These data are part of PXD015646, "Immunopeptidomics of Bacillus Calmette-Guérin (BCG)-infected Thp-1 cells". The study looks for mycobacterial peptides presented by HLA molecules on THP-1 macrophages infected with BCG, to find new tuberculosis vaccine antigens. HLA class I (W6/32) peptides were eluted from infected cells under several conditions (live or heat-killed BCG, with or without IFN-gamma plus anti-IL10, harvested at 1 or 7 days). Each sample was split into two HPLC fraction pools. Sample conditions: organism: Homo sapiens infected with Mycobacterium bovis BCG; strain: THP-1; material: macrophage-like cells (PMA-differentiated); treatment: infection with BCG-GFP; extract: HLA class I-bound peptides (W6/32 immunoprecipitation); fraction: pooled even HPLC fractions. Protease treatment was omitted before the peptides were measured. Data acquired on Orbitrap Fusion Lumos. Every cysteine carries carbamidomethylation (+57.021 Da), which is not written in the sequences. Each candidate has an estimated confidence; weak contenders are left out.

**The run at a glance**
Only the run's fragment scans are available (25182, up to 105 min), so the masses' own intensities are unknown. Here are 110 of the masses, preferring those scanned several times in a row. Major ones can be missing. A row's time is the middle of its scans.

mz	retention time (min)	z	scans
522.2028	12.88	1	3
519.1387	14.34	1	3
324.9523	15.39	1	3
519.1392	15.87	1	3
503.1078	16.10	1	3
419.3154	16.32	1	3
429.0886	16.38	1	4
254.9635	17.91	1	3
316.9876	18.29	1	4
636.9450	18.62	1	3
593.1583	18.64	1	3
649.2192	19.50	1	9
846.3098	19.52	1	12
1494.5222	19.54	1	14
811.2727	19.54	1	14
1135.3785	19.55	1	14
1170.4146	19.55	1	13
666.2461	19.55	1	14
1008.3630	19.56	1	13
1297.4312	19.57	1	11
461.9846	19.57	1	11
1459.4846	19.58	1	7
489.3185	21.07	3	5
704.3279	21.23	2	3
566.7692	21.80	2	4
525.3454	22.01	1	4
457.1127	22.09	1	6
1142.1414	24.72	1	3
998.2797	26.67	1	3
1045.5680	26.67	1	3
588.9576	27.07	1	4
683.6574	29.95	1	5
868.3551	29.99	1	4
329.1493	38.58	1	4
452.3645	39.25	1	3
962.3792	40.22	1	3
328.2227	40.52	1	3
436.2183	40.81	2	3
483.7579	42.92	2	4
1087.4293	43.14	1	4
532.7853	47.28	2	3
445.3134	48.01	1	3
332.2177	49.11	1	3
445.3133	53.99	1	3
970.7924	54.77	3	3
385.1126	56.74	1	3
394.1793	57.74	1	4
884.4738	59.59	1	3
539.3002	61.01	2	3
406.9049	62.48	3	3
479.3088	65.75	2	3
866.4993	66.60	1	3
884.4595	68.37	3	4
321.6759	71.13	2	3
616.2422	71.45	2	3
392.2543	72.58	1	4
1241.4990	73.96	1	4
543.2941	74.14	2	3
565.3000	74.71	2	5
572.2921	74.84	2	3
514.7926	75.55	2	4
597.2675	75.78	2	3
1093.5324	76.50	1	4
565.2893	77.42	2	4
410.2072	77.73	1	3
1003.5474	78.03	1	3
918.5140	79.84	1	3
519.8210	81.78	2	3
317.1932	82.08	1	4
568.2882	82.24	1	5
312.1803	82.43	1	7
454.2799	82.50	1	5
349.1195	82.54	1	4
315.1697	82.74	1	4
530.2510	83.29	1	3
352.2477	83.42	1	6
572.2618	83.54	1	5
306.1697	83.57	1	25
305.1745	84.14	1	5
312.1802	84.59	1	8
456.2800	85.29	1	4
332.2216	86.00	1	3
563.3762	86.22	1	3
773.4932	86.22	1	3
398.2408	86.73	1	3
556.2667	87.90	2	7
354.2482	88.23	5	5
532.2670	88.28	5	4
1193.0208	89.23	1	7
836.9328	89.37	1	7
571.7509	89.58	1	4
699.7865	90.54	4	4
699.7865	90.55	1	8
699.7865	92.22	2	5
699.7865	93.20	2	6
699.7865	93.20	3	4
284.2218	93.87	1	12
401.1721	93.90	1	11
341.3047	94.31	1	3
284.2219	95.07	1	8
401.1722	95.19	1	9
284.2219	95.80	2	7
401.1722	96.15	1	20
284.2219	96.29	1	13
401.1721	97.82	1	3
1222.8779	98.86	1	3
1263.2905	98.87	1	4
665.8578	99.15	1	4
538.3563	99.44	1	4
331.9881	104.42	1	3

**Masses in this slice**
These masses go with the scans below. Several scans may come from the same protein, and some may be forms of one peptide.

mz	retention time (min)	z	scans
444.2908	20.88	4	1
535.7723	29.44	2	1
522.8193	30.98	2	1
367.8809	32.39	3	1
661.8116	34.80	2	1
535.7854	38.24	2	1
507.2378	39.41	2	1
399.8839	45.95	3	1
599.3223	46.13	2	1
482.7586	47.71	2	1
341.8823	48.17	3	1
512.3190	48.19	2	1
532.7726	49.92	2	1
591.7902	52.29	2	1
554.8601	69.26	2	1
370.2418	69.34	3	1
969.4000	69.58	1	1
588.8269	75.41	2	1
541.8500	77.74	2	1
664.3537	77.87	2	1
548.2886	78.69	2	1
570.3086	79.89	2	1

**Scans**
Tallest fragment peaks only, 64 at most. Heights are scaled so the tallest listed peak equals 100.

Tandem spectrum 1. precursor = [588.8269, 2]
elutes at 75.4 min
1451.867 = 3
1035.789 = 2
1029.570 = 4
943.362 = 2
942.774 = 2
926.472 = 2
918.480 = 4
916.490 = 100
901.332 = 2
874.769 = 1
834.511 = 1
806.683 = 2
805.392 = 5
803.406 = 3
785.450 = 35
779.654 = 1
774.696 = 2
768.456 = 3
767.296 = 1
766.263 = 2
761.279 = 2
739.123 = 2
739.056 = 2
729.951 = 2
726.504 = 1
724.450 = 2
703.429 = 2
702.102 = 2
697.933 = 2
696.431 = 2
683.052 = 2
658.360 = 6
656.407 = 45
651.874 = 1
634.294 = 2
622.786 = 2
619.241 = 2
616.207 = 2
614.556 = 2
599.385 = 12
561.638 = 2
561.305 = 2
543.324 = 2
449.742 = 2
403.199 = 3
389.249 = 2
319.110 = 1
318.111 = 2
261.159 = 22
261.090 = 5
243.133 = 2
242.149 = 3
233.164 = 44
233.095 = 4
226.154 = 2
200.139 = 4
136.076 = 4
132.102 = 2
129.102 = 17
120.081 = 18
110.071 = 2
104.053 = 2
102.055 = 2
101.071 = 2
Marked peaks:
y8: 916.490
y6: 656.407
a2: 233.164
y7: 785.450
b2: 261.159
immonium F: 120.081
y5: 599.385
int ME: 261.090
y9: 1029.570
int ME-CO: 233.095
int MEG: 318.111
immonium M: 104.053
immonium E: 102.055
y3: 389.249
y8-H2O^2: 449.742
y1: 132.102
Plausible peptides:
* FIMEGPLTRI	98%
Protein: Son of sevenless homolog 2 (SOS2, Q07890, Homo sapiens)

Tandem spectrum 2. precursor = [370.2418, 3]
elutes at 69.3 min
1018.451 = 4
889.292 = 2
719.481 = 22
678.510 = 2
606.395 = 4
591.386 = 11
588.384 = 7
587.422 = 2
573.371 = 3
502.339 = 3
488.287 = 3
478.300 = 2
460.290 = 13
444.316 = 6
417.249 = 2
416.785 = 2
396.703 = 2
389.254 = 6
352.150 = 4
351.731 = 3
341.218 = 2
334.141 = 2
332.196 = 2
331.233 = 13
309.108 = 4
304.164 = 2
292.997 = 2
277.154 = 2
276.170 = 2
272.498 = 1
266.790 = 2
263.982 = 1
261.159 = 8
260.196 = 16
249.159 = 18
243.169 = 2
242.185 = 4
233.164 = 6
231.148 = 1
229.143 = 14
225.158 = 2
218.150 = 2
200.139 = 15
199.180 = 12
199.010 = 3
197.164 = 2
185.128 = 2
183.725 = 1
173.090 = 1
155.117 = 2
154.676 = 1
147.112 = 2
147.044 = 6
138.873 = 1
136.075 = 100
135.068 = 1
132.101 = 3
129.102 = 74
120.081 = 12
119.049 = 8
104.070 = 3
Marked peaks:
immonium Y: 136.075
y6: 719.481
a2: 249.159
y2: 260.196
int AK: 200.139
int KFLA: 460.290
y3: 331.233
immonium F: 120.081
y5: 591.386
int FL: 261.159
int FL-CO: 233.164
y4: 444.316
int IKF: 389.254
y2-H2O: 242.185
y1: 132.101
y6-NH3^2: 351.731
int LIKF: 502.339
y2-NH3: 243.169
int FLA: 332.196
int KF: 276.170
b2: 277.154
y7^2: 416.785
int LA: 185.128
Plausible peptides:
* YLIKFLAKL	99%
Protein: Rho GTPase-activating protein 17 (ARHGAP17, Q68EM7, Homo sapiens)

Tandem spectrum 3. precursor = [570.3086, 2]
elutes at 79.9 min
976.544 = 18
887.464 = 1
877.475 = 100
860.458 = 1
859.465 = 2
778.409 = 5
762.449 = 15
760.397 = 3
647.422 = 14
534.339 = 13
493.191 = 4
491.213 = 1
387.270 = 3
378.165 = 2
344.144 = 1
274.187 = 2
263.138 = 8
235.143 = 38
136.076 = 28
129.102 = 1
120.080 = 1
Marked peaks:
y7: 877.475
a2: 235.143
immonium Y: 136.076
y8: 976.544
y6: 762.449
y5: 647.422
y4: 534.339
b2: 263.138
b4: 493.191
y3: 387.270
b3: 378.165
y7-H2O: 859.465
y2: 274.187
int DDI: 344.144
int DDIF: 491.213
immonium F: 120.080
Plausible peptides:
* YVDDIFLRV	99%
Protein: Phospholipid-transporting ATPase ABCA1 (ABCA1, O95477, Homo sapiens)

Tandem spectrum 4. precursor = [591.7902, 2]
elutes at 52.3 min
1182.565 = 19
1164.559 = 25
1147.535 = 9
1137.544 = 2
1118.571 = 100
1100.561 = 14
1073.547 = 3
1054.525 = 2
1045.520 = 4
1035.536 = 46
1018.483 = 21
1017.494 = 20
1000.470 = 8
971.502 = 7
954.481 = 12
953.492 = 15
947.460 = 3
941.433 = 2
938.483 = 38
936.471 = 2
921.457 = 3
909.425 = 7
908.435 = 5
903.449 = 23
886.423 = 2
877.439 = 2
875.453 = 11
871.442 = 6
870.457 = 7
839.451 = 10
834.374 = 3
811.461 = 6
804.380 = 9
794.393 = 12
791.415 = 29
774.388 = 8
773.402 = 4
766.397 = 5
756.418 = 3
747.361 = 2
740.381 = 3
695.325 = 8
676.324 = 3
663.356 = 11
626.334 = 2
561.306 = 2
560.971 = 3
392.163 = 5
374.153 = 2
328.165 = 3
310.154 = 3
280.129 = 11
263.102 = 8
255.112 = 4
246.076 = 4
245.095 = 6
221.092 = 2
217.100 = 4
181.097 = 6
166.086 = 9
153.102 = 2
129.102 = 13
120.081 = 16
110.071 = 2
Marked peaks:
y9: 1035.536
y8: 938.483
y7: 791.415
b8: 903.449
b9: 1017.494
precursor: 1182.565
immonium F: 120.081
b9-CH4SO: 953.492
a8: 875.453
y6: 663.356
y2: 280.129
b8-CH4SO: 839.451
y1: 166.086
b7: 804.380
y2-NH3: 263.102
b9-NH3: 1000.470
y7-NH3: 774.388
b2-CH4SO: 181.097
b2: 245.095
b3: 392.163
a2: 217.100
b3-CH4SO: 328.165
y8-NH3: 921.457
b7-CH4SO: 740.381
b5: 676.324
b3-H2O: 374.153
b8-NH3: 886.423
b6: 747.361
Plausible peptides:
* M[Oxidation]PFQRAGVNF	99%
Protein: SWI/SNF-related matrix-associated actin-dependent regulator of chromatin subfamily A-like protein 1 (SMARCAL1, Q9NZC9, Homo sapiens)

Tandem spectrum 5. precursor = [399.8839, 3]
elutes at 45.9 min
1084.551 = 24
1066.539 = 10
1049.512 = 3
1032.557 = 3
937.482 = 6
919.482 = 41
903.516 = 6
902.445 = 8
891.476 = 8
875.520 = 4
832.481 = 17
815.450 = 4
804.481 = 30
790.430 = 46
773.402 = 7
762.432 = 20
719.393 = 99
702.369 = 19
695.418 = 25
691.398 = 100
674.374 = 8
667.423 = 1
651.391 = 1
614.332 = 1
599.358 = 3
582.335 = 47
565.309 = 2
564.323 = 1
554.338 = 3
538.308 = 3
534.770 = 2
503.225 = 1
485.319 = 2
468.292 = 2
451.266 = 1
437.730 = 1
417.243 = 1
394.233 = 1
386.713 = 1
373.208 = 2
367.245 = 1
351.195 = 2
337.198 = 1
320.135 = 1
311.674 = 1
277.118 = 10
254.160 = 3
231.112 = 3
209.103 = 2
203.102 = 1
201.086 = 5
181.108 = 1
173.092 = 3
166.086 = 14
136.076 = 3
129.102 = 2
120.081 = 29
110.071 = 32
Marked peaks:
int PRLTNH: 719.393
int PRLTN: 582.335
immonium H: 110.071
a7: 804.481
immonium F: 120.081
b6: 695.418
y9: 1084.551
b7: 832.481
y1: 166.086
y2-H2O: 277.118
y9-H2O: 1066.539
b8: 903.516
a8: 875.520
b7-NH3: 815.450
b9: 1032.557
int PRLT: 468.292
a6: 667.423
b3: 367.245
y4: 503.225
Plausible peptides:
* LPRLTNHAEF	98%
Protein: WD repeat-containing protein 47 (WDR47, O94967, Homo sapiens)

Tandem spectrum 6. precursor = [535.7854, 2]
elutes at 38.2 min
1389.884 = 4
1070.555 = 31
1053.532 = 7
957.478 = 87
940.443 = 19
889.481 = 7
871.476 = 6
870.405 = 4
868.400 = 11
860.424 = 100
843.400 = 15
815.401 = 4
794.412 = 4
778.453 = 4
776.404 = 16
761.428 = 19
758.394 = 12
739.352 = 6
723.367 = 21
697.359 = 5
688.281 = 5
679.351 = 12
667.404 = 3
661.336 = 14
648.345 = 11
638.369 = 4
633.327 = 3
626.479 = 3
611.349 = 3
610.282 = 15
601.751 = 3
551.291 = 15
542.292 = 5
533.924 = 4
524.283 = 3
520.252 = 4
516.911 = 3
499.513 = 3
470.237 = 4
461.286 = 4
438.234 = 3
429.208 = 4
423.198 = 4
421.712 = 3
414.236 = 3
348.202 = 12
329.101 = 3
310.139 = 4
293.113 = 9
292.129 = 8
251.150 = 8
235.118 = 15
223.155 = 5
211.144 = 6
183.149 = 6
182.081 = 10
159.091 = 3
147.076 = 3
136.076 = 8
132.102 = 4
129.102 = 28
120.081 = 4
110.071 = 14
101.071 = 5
Marked peaks:
y7: 860.424
y8: 957.478
precursor: 1070.555
y6: 723.367
b7: 761.428
y8-NH3: 940.443
y5: 610.282
y7-NH3: 843.400
int PH: 235.118
immonium H: 110.071
b3: 348.202
int PHLGDK: 648.345
y1: 182.081
y2-NH3: 293.113
immonium Y: 136.076
y2-H2O: 292.129
int HL: 251.150
b8: 889.481
a2: 183.149
b8-H2O: 871.476
b2: 211.144
immonium Q: 101.071
int HL-CO: 223.155
int HLGD: 423.198
y2: 310.139
y8-H2O^2: 470.237
int PHLGD: 520.252
int GDKQ: 429.208
b4: 461.286
y7-H2O^2: 421.712
int LGDK: 414.236
y3: 438.234
Plausible peptides:
* IPHLGDKQY	99%
Protein: Zinc finger protein 600 (ZNF600, Q6ZNG1, Homo sapiens) (or a close relative)

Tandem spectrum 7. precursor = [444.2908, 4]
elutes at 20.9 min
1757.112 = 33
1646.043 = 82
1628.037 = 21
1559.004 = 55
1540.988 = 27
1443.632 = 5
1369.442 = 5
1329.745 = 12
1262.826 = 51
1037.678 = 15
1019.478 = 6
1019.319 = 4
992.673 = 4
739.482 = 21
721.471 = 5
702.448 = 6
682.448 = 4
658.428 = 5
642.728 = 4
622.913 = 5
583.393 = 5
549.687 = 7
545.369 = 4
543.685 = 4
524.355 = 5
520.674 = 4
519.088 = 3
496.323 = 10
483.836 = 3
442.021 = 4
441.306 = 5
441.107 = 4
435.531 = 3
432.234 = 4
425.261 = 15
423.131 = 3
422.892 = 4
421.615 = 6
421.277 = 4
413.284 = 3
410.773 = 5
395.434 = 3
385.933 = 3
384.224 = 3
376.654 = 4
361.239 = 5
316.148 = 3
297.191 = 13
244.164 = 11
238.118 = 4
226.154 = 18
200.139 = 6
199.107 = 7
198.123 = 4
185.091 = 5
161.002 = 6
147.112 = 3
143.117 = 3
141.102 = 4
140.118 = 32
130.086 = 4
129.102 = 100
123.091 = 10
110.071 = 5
Marked peaks:
y1-H2O: 129.102
y16: 1646.043
y15: 1559.004
y12: 1262.826
y7: 739.482
b16: 1628.037
y2-H2O: 226.154
y10: 1037.678
int PAK: 297.191
y2: 244.164
int PKAAK: 496.323
b2-NH3: 199.107
y12^3: 421.615
y11^2: 583.393
int PKAVK: 524.355
y1-NH3: 130.086
b2-H2O: 198.123
b4: 384.224
y1: 147.112
Plausible peptides:
* KSPAKPKAVKPKAAKPK	99%
Protein: Histone H1.5 (H1-5, P16401, Homo sapiens)

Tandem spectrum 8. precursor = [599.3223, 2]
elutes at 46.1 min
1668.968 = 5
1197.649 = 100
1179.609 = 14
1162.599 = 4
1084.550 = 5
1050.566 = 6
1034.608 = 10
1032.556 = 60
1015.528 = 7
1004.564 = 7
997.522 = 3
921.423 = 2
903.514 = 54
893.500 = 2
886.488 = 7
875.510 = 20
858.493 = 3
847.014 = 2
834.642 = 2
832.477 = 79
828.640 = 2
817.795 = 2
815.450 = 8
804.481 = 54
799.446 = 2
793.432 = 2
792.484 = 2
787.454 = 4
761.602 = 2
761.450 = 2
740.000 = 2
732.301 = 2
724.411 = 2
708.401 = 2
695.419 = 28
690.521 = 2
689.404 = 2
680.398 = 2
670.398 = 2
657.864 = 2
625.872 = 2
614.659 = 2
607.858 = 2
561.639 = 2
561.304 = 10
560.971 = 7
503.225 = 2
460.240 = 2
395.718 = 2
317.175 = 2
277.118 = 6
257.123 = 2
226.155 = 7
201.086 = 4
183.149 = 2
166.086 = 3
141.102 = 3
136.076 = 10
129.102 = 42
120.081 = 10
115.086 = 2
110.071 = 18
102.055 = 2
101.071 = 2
The same neutral mass as scan 5, in a different charge state and at about the same time. Recurring here: scan 5's b6, b7, b8, b9, y1, y4 and y9.
Marked peaks:
b7: 832.477
b9: 1032.556
b8: 903.514
a7: 804.481
b6: 695.419
immonium H: 110.071
immonium F: 120.081
b7-NH3: 815.450
b9-NH3: 1015.528
a9: 1004.564
b8-NH3: 886.488
y2-H2O: 277.118
y9: 1084.550
int AE: 201.086
y1: 166.086
immonium E: 102.055
a2: 183.149
y4: 503.225
Plausible peptides:
* LPRLTNHAEF	99%
Protein: WD repeat-containing protein 47 (WDR47, O94967, Homo sapiens)

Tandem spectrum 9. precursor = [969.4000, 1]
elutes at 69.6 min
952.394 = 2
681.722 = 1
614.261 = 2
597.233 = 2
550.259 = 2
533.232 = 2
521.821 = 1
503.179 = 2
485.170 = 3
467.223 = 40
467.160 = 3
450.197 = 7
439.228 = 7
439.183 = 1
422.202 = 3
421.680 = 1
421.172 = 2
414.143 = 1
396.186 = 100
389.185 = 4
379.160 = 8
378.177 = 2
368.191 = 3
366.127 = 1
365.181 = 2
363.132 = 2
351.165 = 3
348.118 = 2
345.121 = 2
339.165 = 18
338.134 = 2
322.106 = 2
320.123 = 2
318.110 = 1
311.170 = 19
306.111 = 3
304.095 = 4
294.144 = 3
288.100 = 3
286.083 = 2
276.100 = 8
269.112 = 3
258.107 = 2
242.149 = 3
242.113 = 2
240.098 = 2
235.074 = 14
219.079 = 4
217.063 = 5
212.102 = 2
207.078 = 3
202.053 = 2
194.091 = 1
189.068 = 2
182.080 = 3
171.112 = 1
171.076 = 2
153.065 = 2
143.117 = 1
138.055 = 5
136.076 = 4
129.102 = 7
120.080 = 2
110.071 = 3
Marked peaks:
b4: 396.186
b5: 467.223
a3: 311.170
b3: 339.165
int M[Oxidation]S: 235.074
b4-NH3: 379.160
int GAM[Oxidation]: 276.100
b5-NH3: 450.197
a5: 439.228
int M[Oxidation]S-H2O: 217.063
int M[Oxidation]SS-H2O: 304.095
immonium Y: 136.076
int AM[Oxidation]: 219.079
int IGAM[Oxidation]: 389.185
y1: 182.080
y4-H2O: 485.170
int M[Oxidation]S-CO: 207.078
y2: 269.112
int IGA: 242.149
a4: 368.191
int AM[Oxidation]S: 306.111
int AM[Oxidation]S-H2O: 288.100
b6: 614.261
int GAM[Oxidation]S: 363.132
int M[Oxidation]SS: 322.106
y4: 503.179
b6-NH3: 597.233
b4-H2O: 378.177
y3-H2O: 338.134
b6-CH4SO: 550.259
int IG: 171.112
y4-CH4SO: 439.183
int IG-CO: 143.117
Plausible peptides:
* [Gln->pyro-Glu]-QNIGAM[Oxidation]SSY	99%
Protein: Sodium-coupled neutral amino acid symporter 2 (SLC38A2, Q96QD8, Homo sapiens) (or a close relative)

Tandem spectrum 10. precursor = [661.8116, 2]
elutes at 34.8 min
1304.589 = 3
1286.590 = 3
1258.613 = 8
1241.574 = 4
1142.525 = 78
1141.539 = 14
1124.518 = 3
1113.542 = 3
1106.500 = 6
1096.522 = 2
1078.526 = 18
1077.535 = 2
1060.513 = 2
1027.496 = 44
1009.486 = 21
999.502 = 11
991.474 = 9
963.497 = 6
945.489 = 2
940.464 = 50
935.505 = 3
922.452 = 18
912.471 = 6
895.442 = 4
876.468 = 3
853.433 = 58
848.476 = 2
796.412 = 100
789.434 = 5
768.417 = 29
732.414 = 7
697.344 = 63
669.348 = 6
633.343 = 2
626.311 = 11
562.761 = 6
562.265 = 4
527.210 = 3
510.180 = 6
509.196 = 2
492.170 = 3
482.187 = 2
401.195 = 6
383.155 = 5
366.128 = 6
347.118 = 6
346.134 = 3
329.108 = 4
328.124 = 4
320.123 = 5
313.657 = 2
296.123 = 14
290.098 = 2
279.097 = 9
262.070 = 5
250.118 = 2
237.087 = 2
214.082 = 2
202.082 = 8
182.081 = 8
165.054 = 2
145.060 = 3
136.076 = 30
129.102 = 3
Marked peaks:
b7: 796.412
b6: 697.344
b8: 853.433
b9: 940.464
b10: 1027.496
immonium Y: 136.076
a7: 768.417
b10-H2O: 1009.486
y10: 1078.526
b9-H2O: 922.452
b11: 1141.539
y2: 296.123
b5: 626.311
a10: 999.502
y2-NH3: 279.097
y1: 182.081
int SN: 202.082
b7-CH4SO: 732.414
a6: 669.348
a9: 912.471
b3: 401.195
b10-CH4SO: 963.497
y3-NH3: 366.128
b11-NH3^2: 562.761
y5-NH3: 510.180
y3: 383.155
b8-CH4SO: 789.434
b11-H2O^2: 562.265
b9-CH4SO: 876.468
int GSSN: 346.134
int GS: 145.060
b11-NH3: 1124.518
a11: 1113.542
y5: 527.210
b6-CH4SO: 633.343
b11-CH4SO: 1077.535
y5-H2O: 509.196
y10-H2O: 1060.513
Plausible peptides:
* M[Oxidation]PRPQAVGSSNY	99%
Protein: BRISC complex subunit Abraxas 2 (ABRAXAS2, Q15018, Homo sapiens)

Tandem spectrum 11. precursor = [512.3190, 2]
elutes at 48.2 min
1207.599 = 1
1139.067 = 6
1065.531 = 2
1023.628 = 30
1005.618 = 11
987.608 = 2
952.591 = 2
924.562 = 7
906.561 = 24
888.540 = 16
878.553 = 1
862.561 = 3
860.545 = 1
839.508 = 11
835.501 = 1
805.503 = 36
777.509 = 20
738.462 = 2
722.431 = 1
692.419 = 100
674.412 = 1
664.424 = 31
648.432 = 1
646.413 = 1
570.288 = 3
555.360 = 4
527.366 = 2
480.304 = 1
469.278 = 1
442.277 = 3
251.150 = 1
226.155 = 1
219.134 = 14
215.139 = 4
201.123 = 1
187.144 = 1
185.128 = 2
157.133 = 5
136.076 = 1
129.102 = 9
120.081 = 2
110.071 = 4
Marked peaks:
b6: 692.419
b7: 805.503
a6: 664.424
precursor: 1023.628
a7: 777.509
b8-H2O: 888.540
y2: 219.134
y7: 839.508
a2: 157.133
immonium H: 110.071
b5: 555.360
int LT: 215.139
b4: 442.277
y8: 952.591
b2: 185.128
a5: 527.366
y6: 738.462
y2-H2O: 201.123
int LT-CO: 187.144
int LH: 251.150
b6-H2O: 674.412
y4: 469.278
Plausible peptides:
* ALTRLHITV	99%
Protein: Ras-related GTP-binding protein C (RRAGC, Q9HB90, Homo sapiens)

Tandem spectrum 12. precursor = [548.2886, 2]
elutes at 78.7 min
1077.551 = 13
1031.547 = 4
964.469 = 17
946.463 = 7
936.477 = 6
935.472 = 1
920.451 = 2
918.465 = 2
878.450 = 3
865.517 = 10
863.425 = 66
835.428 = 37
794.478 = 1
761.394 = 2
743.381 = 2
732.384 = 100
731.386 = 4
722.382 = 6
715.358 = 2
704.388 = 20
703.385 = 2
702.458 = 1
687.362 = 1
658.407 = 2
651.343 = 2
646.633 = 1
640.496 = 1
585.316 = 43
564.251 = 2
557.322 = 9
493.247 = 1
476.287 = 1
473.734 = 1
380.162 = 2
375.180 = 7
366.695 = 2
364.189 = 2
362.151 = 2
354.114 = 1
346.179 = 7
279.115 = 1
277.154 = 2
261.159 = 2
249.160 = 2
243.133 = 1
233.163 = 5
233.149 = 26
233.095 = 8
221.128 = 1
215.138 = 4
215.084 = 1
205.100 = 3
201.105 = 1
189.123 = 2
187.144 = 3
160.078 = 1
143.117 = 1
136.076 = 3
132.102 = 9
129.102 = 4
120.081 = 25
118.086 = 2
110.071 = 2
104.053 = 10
Marked peaks:
b6: 732.384
b7: 863.425
b5: 585.316
a7: 835.428
y2: 233.149
immonium F: 120.081
a6: 704.388
b8: 964.469
immonium M: 104.053
y1: 132.102
a5: 557.322
int MT: 233.095
b8-H2O: 946.463
y3-H2O: 346.179
b3: 375.180
a8: 936.477
int LF-CO: 233.163
y2-H2O: 215.138
int MT-CO: 205.100
int LF: 261.159
y3: 364.189
b6^2: 366.695
int FMT: 380.162
y6-H2O: 703.385
int FMT-H2O: 362.151
b6-NH3: 715.358
int MT-H2O: 215.084
y4-H2O: 493.247
b8-H2O^2: 473.734
int FM: 279.115
Plausible peptides:
* RSMPLFMTL	99%
Protein: Phospholipid-transporting ATPase ABCA1 (ABCA1, O95477, Homo sapiens)

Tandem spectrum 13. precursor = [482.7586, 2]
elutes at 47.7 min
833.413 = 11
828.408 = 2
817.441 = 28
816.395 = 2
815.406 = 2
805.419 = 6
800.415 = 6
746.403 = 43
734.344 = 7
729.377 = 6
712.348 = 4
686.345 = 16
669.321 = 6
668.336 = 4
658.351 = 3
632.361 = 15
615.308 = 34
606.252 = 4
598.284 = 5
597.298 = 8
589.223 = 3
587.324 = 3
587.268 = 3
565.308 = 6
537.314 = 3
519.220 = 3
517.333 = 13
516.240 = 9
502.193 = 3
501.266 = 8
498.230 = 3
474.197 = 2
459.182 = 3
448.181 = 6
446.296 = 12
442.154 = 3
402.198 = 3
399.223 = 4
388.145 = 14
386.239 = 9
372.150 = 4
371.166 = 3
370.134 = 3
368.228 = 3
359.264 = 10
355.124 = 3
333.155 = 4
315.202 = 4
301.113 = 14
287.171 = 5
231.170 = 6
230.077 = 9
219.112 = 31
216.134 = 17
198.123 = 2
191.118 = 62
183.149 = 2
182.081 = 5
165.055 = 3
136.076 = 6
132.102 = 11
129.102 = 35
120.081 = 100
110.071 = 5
Marked peaks:
immonium F: 120.081
a2: 191.118
y7: 746.403
b2: 219.112
y8: 817.441
int SK: 216.134
y6: 632.361
int AND: 301.113
int NDAS: 388.145
y5: 517.333
y4: 446.296
y1: 132.102
b8: 833.413
y3: 359.264
int ASKV: 386.239
int ND: 230.077
b7: 734.344
b4: 448.181
y7-NH3: 729.377
a8: 805.419
y2: 231.170
y8-NH3: 800.415
int ASK: 287.171
b6: 606.252
int SKV: 315.202
int ANDA: 372.150
b3: 333.155
b5: 519.220
b6-NH3: 589.223
int DASK: 402.198
b5-NH3: 502.193
b8-H2O: 815.406
b8-NH3: 816.395
int SK-H2O: 198.123
Plausible peptides:
* FANDASKVL	99%
Protein: Inositol 1,4,5-trisphosphate-gated calcium channel ITPR1 (ITPR1, Q14643, Homo sapiens)

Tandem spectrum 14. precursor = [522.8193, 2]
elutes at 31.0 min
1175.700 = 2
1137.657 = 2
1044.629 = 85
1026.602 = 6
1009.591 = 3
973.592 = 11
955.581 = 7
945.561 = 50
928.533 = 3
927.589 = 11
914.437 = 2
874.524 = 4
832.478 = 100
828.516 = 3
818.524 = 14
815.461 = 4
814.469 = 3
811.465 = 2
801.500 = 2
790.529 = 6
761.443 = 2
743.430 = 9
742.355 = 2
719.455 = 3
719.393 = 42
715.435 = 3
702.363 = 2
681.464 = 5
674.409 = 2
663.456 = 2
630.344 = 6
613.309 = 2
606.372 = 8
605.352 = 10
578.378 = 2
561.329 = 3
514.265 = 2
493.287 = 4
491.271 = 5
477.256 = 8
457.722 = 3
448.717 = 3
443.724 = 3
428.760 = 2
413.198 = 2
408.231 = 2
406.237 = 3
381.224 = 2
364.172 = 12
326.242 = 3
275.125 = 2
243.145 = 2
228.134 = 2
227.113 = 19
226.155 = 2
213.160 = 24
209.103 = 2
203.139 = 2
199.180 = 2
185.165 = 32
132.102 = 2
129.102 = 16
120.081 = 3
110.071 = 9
Marked peaks:
y7: 832.478
precursor: 1044.629
y8: 945.561
y6: 719.393
a2: 185.165
b2: 213.160
y2: 227.113
b7: 818.524
y3: 364.172
a8: 927.589
y5: 605.352
immonium H: 110.071
y4: 477.256
b8: 955.581
a7: 790.529
b6: 681.464
int NKLH: 493.287
y8-NH3: 928.533
b3: 326.242
b6-H2O: 663.456
y6-NH3: 702.363
int NK: 243.145
y2-H2O: 209.103
int HH: 275.125
y7-NH3^2: 408.231
b7-NH3: 801.500
int LN: 228.134
Plausible peptides:
* VLLNKLHHA	99%
Protein: Inositol 1,4,5-trisphosphate-gated calcium channel ITPR1 (ITPR1, Q14643, Homo sapiens)

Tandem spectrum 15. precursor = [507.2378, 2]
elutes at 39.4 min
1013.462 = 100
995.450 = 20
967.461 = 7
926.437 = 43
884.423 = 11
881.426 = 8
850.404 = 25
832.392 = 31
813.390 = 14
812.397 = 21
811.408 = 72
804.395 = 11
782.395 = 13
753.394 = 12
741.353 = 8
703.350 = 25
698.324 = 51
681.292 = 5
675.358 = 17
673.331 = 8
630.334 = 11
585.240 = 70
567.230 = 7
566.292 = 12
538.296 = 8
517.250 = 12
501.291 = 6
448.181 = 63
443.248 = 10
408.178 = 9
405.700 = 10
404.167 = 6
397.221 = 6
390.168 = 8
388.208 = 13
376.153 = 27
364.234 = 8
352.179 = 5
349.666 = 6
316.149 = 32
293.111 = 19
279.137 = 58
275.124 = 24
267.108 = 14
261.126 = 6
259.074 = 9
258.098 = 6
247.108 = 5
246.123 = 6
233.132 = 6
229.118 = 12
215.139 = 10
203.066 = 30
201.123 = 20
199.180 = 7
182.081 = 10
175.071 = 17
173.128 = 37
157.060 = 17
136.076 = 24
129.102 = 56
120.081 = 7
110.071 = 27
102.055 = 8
Marked peaks:
precursor: 1013.462
y6: 811.408
y4: 585.240
y3: 448.181
y5: 698.324
y7: 926.437
b3: 316.149
b7: 832.392
b2: 203.066
immonium H: 110.071
b6: 703.350
int HH: 275.124
immonium Y: 136.076
int DL-CO: 201.123
y2-H2O: 293.111
a6: 675.358
a2: 175.071
int HE: 267.108
int LHH: 388.208
int LHHE: 517.250
b5: 566.292
int DL: 229.118
a7: 804.395
y1: 182.081
immonium E: 102.055
a5: 538.296
int LLH: 364.234
y4-H2O: 567.230
int HHE: 404.167
y5^2: 349.666
int LLHH: 501.291
b6^2: 352.179
Plausible peptides:
* SDLLHHEY	99%
Protein: Cyclin-dependent kinase-like 3 (CDKL3, Q8IVW4, Homo sapiens)

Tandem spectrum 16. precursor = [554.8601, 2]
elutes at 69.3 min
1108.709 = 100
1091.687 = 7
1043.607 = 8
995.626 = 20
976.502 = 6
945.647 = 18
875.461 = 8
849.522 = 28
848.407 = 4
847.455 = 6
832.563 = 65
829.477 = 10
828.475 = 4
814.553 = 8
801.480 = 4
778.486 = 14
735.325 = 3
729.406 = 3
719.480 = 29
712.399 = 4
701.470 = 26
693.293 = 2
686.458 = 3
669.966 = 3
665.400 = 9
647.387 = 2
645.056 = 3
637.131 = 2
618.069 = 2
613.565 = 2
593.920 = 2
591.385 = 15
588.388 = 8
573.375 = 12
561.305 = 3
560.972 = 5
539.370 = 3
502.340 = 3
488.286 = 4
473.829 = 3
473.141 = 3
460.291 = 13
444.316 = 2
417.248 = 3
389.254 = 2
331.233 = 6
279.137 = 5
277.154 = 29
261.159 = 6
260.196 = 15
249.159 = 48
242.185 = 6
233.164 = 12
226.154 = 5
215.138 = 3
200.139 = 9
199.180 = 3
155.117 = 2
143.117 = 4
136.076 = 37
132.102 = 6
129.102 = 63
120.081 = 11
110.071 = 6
Same neutral mass as scan 2, in a different charge state and at about the same time. Recurring here: that scan's b2, y1, y2, y3, y4, y5 and y6.
Marked peaks:
precursor: 1108.709
y7: 832.563
a2: 249.159
immonium Y: 136.076
b2: 277.154
y6: 719.480
b7: 849.522
y8: 945.647
y5: 591.385
y2: 260.196
b6: 778.486
int KFLA: 460.291
int FL-CO: 233.164
immonium F: 120.081
int AK: 200.139
b5: 665.400
y1: 132.102
y3: 331.233
int FL: 261.159
y2-H2O: 242.185
int LIKF: 502.340
y4: 444.316
int IKF: 389.254
b5-H2O: 647.387
Plausible peptides:
* YLIKFLAKL	99%
Protein: Rho GTPase-activating protein 17 (ARHGAP17, Q68EM7, Homo sapiens)

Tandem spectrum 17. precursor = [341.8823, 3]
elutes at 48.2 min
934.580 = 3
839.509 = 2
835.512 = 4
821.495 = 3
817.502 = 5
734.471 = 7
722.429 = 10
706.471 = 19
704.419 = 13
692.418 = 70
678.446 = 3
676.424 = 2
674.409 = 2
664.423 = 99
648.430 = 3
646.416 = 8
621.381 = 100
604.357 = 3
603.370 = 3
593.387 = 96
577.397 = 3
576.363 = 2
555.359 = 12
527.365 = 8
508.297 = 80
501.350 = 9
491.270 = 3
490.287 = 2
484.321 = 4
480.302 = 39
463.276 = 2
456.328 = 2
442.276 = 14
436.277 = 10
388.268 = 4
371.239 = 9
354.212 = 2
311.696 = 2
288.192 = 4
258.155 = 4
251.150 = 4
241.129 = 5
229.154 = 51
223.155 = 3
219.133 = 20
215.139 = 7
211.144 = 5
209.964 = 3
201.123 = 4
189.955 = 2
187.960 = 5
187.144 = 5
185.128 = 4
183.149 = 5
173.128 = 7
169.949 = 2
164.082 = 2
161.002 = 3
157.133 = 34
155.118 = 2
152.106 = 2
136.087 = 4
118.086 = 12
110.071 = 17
Marked peaks:
b5: 621.381
a5: 593.387
b4: 508.297
a4: 480.302
y2: 219.133
a6: 706.471
immonium H: 110.071
b3: 371.239
b6: 734.471
b2-NH3: 241.129
b2: 258.155
y2-H2O: 201.123
b4-NH3: 491.270
b5-NH3: 604.357
b5-H2O: 603.370
b3-NH3: 354.212
b4-H2O: 490.287
Plausible peptides:
* TRLHLLASL	90%

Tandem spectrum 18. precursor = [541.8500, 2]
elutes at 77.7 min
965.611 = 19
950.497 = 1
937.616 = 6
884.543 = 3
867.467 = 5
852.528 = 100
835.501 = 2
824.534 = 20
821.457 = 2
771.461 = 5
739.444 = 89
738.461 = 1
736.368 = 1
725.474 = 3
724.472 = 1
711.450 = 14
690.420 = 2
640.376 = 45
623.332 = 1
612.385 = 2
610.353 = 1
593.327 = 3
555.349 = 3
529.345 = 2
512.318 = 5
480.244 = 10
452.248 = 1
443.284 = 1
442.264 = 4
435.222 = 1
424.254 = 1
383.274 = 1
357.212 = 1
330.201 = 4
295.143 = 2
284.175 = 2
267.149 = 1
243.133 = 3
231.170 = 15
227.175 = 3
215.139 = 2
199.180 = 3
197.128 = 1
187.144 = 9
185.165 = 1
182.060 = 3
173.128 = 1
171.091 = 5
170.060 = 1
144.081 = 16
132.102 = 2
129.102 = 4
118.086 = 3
Marked peaks:
b7: 852.528
b6: 739.444
b5: 640.376
a7: 824.534
b8: 965.611
y2: 231.170
a6: 711.450
a8: 937.616
b4: 512.318
int LE: 243.133
int LL-CO: 199.180
int LL: 227.175
y1: 118.086
b7-NH3: 835.501
a5: 612.385
b3: 383.274
Plausible peptides:
* RLLEQVLLV	98%
Protein: Nucleolar protein 9 (NOP9, Q86U38, Homo sapiens)
Probable second peptide in the scan: TLAKYLMEL/2 at m/z 541.30, with y1 132.102, b2 215.139, b6 690.420, b7 821.457, y7 867.467, b8 950.497

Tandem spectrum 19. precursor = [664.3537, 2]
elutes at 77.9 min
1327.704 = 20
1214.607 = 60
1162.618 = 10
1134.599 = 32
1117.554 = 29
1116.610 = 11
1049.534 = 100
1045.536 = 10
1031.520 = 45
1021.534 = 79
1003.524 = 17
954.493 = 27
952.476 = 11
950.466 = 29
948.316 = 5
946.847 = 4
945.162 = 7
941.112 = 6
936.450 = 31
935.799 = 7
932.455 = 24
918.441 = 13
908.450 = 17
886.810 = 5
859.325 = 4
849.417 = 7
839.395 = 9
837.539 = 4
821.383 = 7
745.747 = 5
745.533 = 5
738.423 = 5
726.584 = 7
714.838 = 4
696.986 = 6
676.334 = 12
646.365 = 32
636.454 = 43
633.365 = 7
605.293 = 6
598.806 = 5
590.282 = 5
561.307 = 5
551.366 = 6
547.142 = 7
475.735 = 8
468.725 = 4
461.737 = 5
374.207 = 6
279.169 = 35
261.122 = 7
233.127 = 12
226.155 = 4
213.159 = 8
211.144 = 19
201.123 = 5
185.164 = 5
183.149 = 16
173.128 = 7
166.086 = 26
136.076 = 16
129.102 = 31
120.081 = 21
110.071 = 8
Marked peaks:
b9: 1049.534
a9: 1021.534
y10: 1214.607
b9-H2O: 1031.520
y2: 279.169
y9: 1117.554
b8: 950.466
y8: 954.493
y1: 166.086
b8-H2O: 932.455
immonium F: 120.081
b2: 211.144
immonium Y: 136.076
a2: 183.149
int PY-CO: 233.127
b10: 1162.618
b8^2: 475.735
int VL: 213.159
int PY: 261.122
b7: 849.417
int TV-CO: 173.128
b3: 374.207
int PYSEK: 605.293
int VL-CO: 185.164
b5: 590.282
int TV: 201.123
y10-H2O^2: 598.806
y6: 738.423
Plausible peptides:
* LPYSEKMTVLF	99%
Protein: Structural maintenance of chromosomes protein 5 (SMC5, Q8IY18, Homo sapiens)

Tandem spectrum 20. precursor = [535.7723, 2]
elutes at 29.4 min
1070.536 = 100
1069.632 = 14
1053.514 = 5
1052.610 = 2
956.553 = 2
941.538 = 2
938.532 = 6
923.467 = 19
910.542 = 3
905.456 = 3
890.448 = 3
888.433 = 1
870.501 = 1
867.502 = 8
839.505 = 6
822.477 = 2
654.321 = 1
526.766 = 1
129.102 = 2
Marked peaks:
precursor: 1070.536
y8-NH3: 890.448
b8: 905.456
b8-NH3: 888.433
precursor-H2O^2: 526.766
y6: 654.321
Plausible peptides:
* YPRSGTSRF	90%
Protein: Neuron navigator 3 (NAV3, Q8IVL0, Homo sapiens)

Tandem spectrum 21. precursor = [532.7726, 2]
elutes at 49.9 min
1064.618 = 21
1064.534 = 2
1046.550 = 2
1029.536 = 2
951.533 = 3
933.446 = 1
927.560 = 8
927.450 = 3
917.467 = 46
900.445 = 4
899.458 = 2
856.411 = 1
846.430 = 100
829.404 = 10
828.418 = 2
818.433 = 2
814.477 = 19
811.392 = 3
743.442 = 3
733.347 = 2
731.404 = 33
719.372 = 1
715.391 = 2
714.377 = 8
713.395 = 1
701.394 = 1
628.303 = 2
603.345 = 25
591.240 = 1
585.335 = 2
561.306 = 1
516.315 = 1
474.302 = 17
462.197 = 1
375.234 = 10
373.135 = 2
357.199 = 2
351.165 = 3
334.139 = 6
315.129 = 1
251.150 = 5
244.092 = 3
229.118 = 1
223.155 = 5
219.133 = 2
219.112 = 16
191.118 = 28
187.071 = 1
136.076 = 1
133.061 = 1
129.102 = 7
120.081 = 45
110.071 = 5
Marked peaks:
y7: 846.430
y8: 917.467
immonium F: 120.081
y6: 731.404
a2: 191.118
y5: 603.345
y4: 474.302
b2: 219.112
y7-NH3: 829.404
y3: 375.234
y6-NH3: 714.377
b3: 334.139
y8-NH3: 900.445
int DQ: 244.092
precursor: 1064.534
y8-H2O: 899.458
int DQE: 373.135
y6-H2O^2: 357.199
y7-H2O: 828.418
y5-H2O: 585.335
y2: 219.133
int EV: 229.118
b5: 591.240
b8: 933.446
y6-H2O: 713.395
int ADQ: 315.129
int AD: 187.071
b4: 462.197
Plausible peptides:
* FADQEVRSL	99%
Protein: Phosphatidylinositol 4-phosphate 3-kinase C2 domain-containing subunit alpha (PIK3C2A, O00443, Homo sapiens)

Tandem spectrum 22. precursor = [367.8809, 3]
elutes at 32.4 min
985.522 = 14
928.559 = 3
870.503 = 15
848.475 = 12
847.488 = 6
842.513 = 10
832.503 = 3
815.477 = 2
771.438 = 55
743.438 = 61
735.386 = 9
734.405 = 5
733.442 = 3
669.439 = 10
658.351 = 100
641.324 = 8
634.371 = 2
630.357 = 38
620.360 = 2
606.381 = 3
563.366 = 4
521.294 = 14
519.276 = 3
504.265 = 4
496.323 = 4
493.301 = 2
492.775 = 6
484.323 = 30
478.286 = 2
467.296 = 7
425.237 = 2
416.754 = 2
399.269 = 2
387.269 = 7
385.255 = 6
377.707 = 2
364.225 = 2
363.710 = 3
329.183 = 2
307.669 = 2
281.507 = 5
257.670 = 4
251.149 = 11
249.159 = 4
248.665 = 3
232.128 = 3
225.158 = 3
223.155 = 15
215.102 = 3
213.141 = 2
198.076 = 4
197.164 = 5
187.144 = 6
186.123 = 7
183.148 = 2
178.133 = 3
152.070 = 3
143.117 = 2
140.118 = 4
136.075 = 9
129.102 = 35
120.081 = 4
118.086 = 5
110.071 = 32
Marked peaks:
b5: 658.351
a6: 743.438
b6: 771.438
a5: 630.357
immonium H: 110.071
b7: 870.503
a2: 223.155
b4: 521.294
b2: 251.149
a7: 842.513
b5-NH3: 641.324
b8^2: 492.775
y1: 118.086
b4-NH3: 504.265
y2-NH3: 215.102
y2: 232.128
a4: 493.301
b6-NH3^2: 377.707
Plausible peptides:
* HLNRHLVNV	99%
Protein: RE1-silencing transcription factor (REST, Q13127, Homo sapiens)

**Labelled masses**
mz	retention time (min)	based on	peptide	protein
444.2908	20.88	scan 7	KSPAKPKAVKPKAAKPK	H1-5
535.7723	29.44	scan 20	YPRSGTSRF	NAV3
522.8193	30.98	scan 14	VLLNKLHHA	ITPR1
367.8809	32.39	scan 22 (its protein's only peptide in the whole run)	HLNRHLVNV	REST (rests on one peptide)
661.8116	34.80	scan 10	M[Oxidation]PRPQAVGSSNY	ABRAXAS2
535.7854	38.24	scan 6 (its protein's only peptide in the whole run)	IPHLGDKQY	ZNF600 (or a close relative) (rests on one peptide)
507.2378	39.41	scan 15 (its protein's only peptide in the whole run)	SDLLHHEY	CDKL3 (rests on one peptide)
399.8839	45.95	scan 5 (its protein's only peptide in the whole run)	LPRLTNHAEF	WDR47 (rests on one peptide)
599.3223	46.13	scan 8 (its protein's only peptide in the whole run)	LPRLTNHAEF	WDR47 (rests on one peptide)
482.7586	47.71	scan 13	FANDASKVL	ITPR1
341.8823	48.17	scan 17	TRLHLLASL	-
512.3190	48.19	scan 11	ALTRLHITV	RRAGC
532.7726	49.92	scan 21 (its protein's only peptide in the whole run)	FADQEVRSL	PIK3C2A (rests on one peptide)
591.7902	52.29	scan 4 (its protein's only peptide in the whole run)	M[Oxidation]PFQRAGVNF	SMARCAL1 (rests on one peptide)
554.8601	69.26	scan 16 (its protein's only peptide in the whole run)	YLIKFLAKL	ARHGAP17 (rests on one peptide)
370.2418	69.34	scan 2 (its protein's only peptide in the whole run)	YLIKFLAKL	ARHGAP17 (rests on one peptide)
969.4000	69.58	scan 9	[Gln->pyro-Glu]-QNIGAM[Oxidation]SSY	SLC38A2 (or a close relative)
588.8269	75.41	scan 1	FIMEGPLTRI	SOS2
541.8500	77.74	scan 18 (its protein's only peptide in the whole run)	RLLEQVLLV	NOP9 (rests on one peptide)
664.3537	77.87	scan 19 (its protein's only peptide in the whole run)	LPYSEKMTVLF	SMC5 (rests on one peptide)
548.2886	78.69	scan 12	RSMPLFMTL	ABCA1
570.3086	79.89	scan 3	YVDDIFLRV	ABCA1

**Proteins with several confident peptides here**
- Scans 3 and 12: 2 peptides of Phospholipid-transporting ATPase ABCA1 (ABCA1, O95477, Homo sapiens). These scans cover residues 627-635 and 638-646 of its 2261 residues.
- Scans 13 and 14: 2 peptides of Inositol 1,4,5-trisphosphate-gated calcium channel ITPR1 (ITPR1, Q14643, Homo sapiens). These scans cover residues 87-95 and 445-453 of its 2758 residues.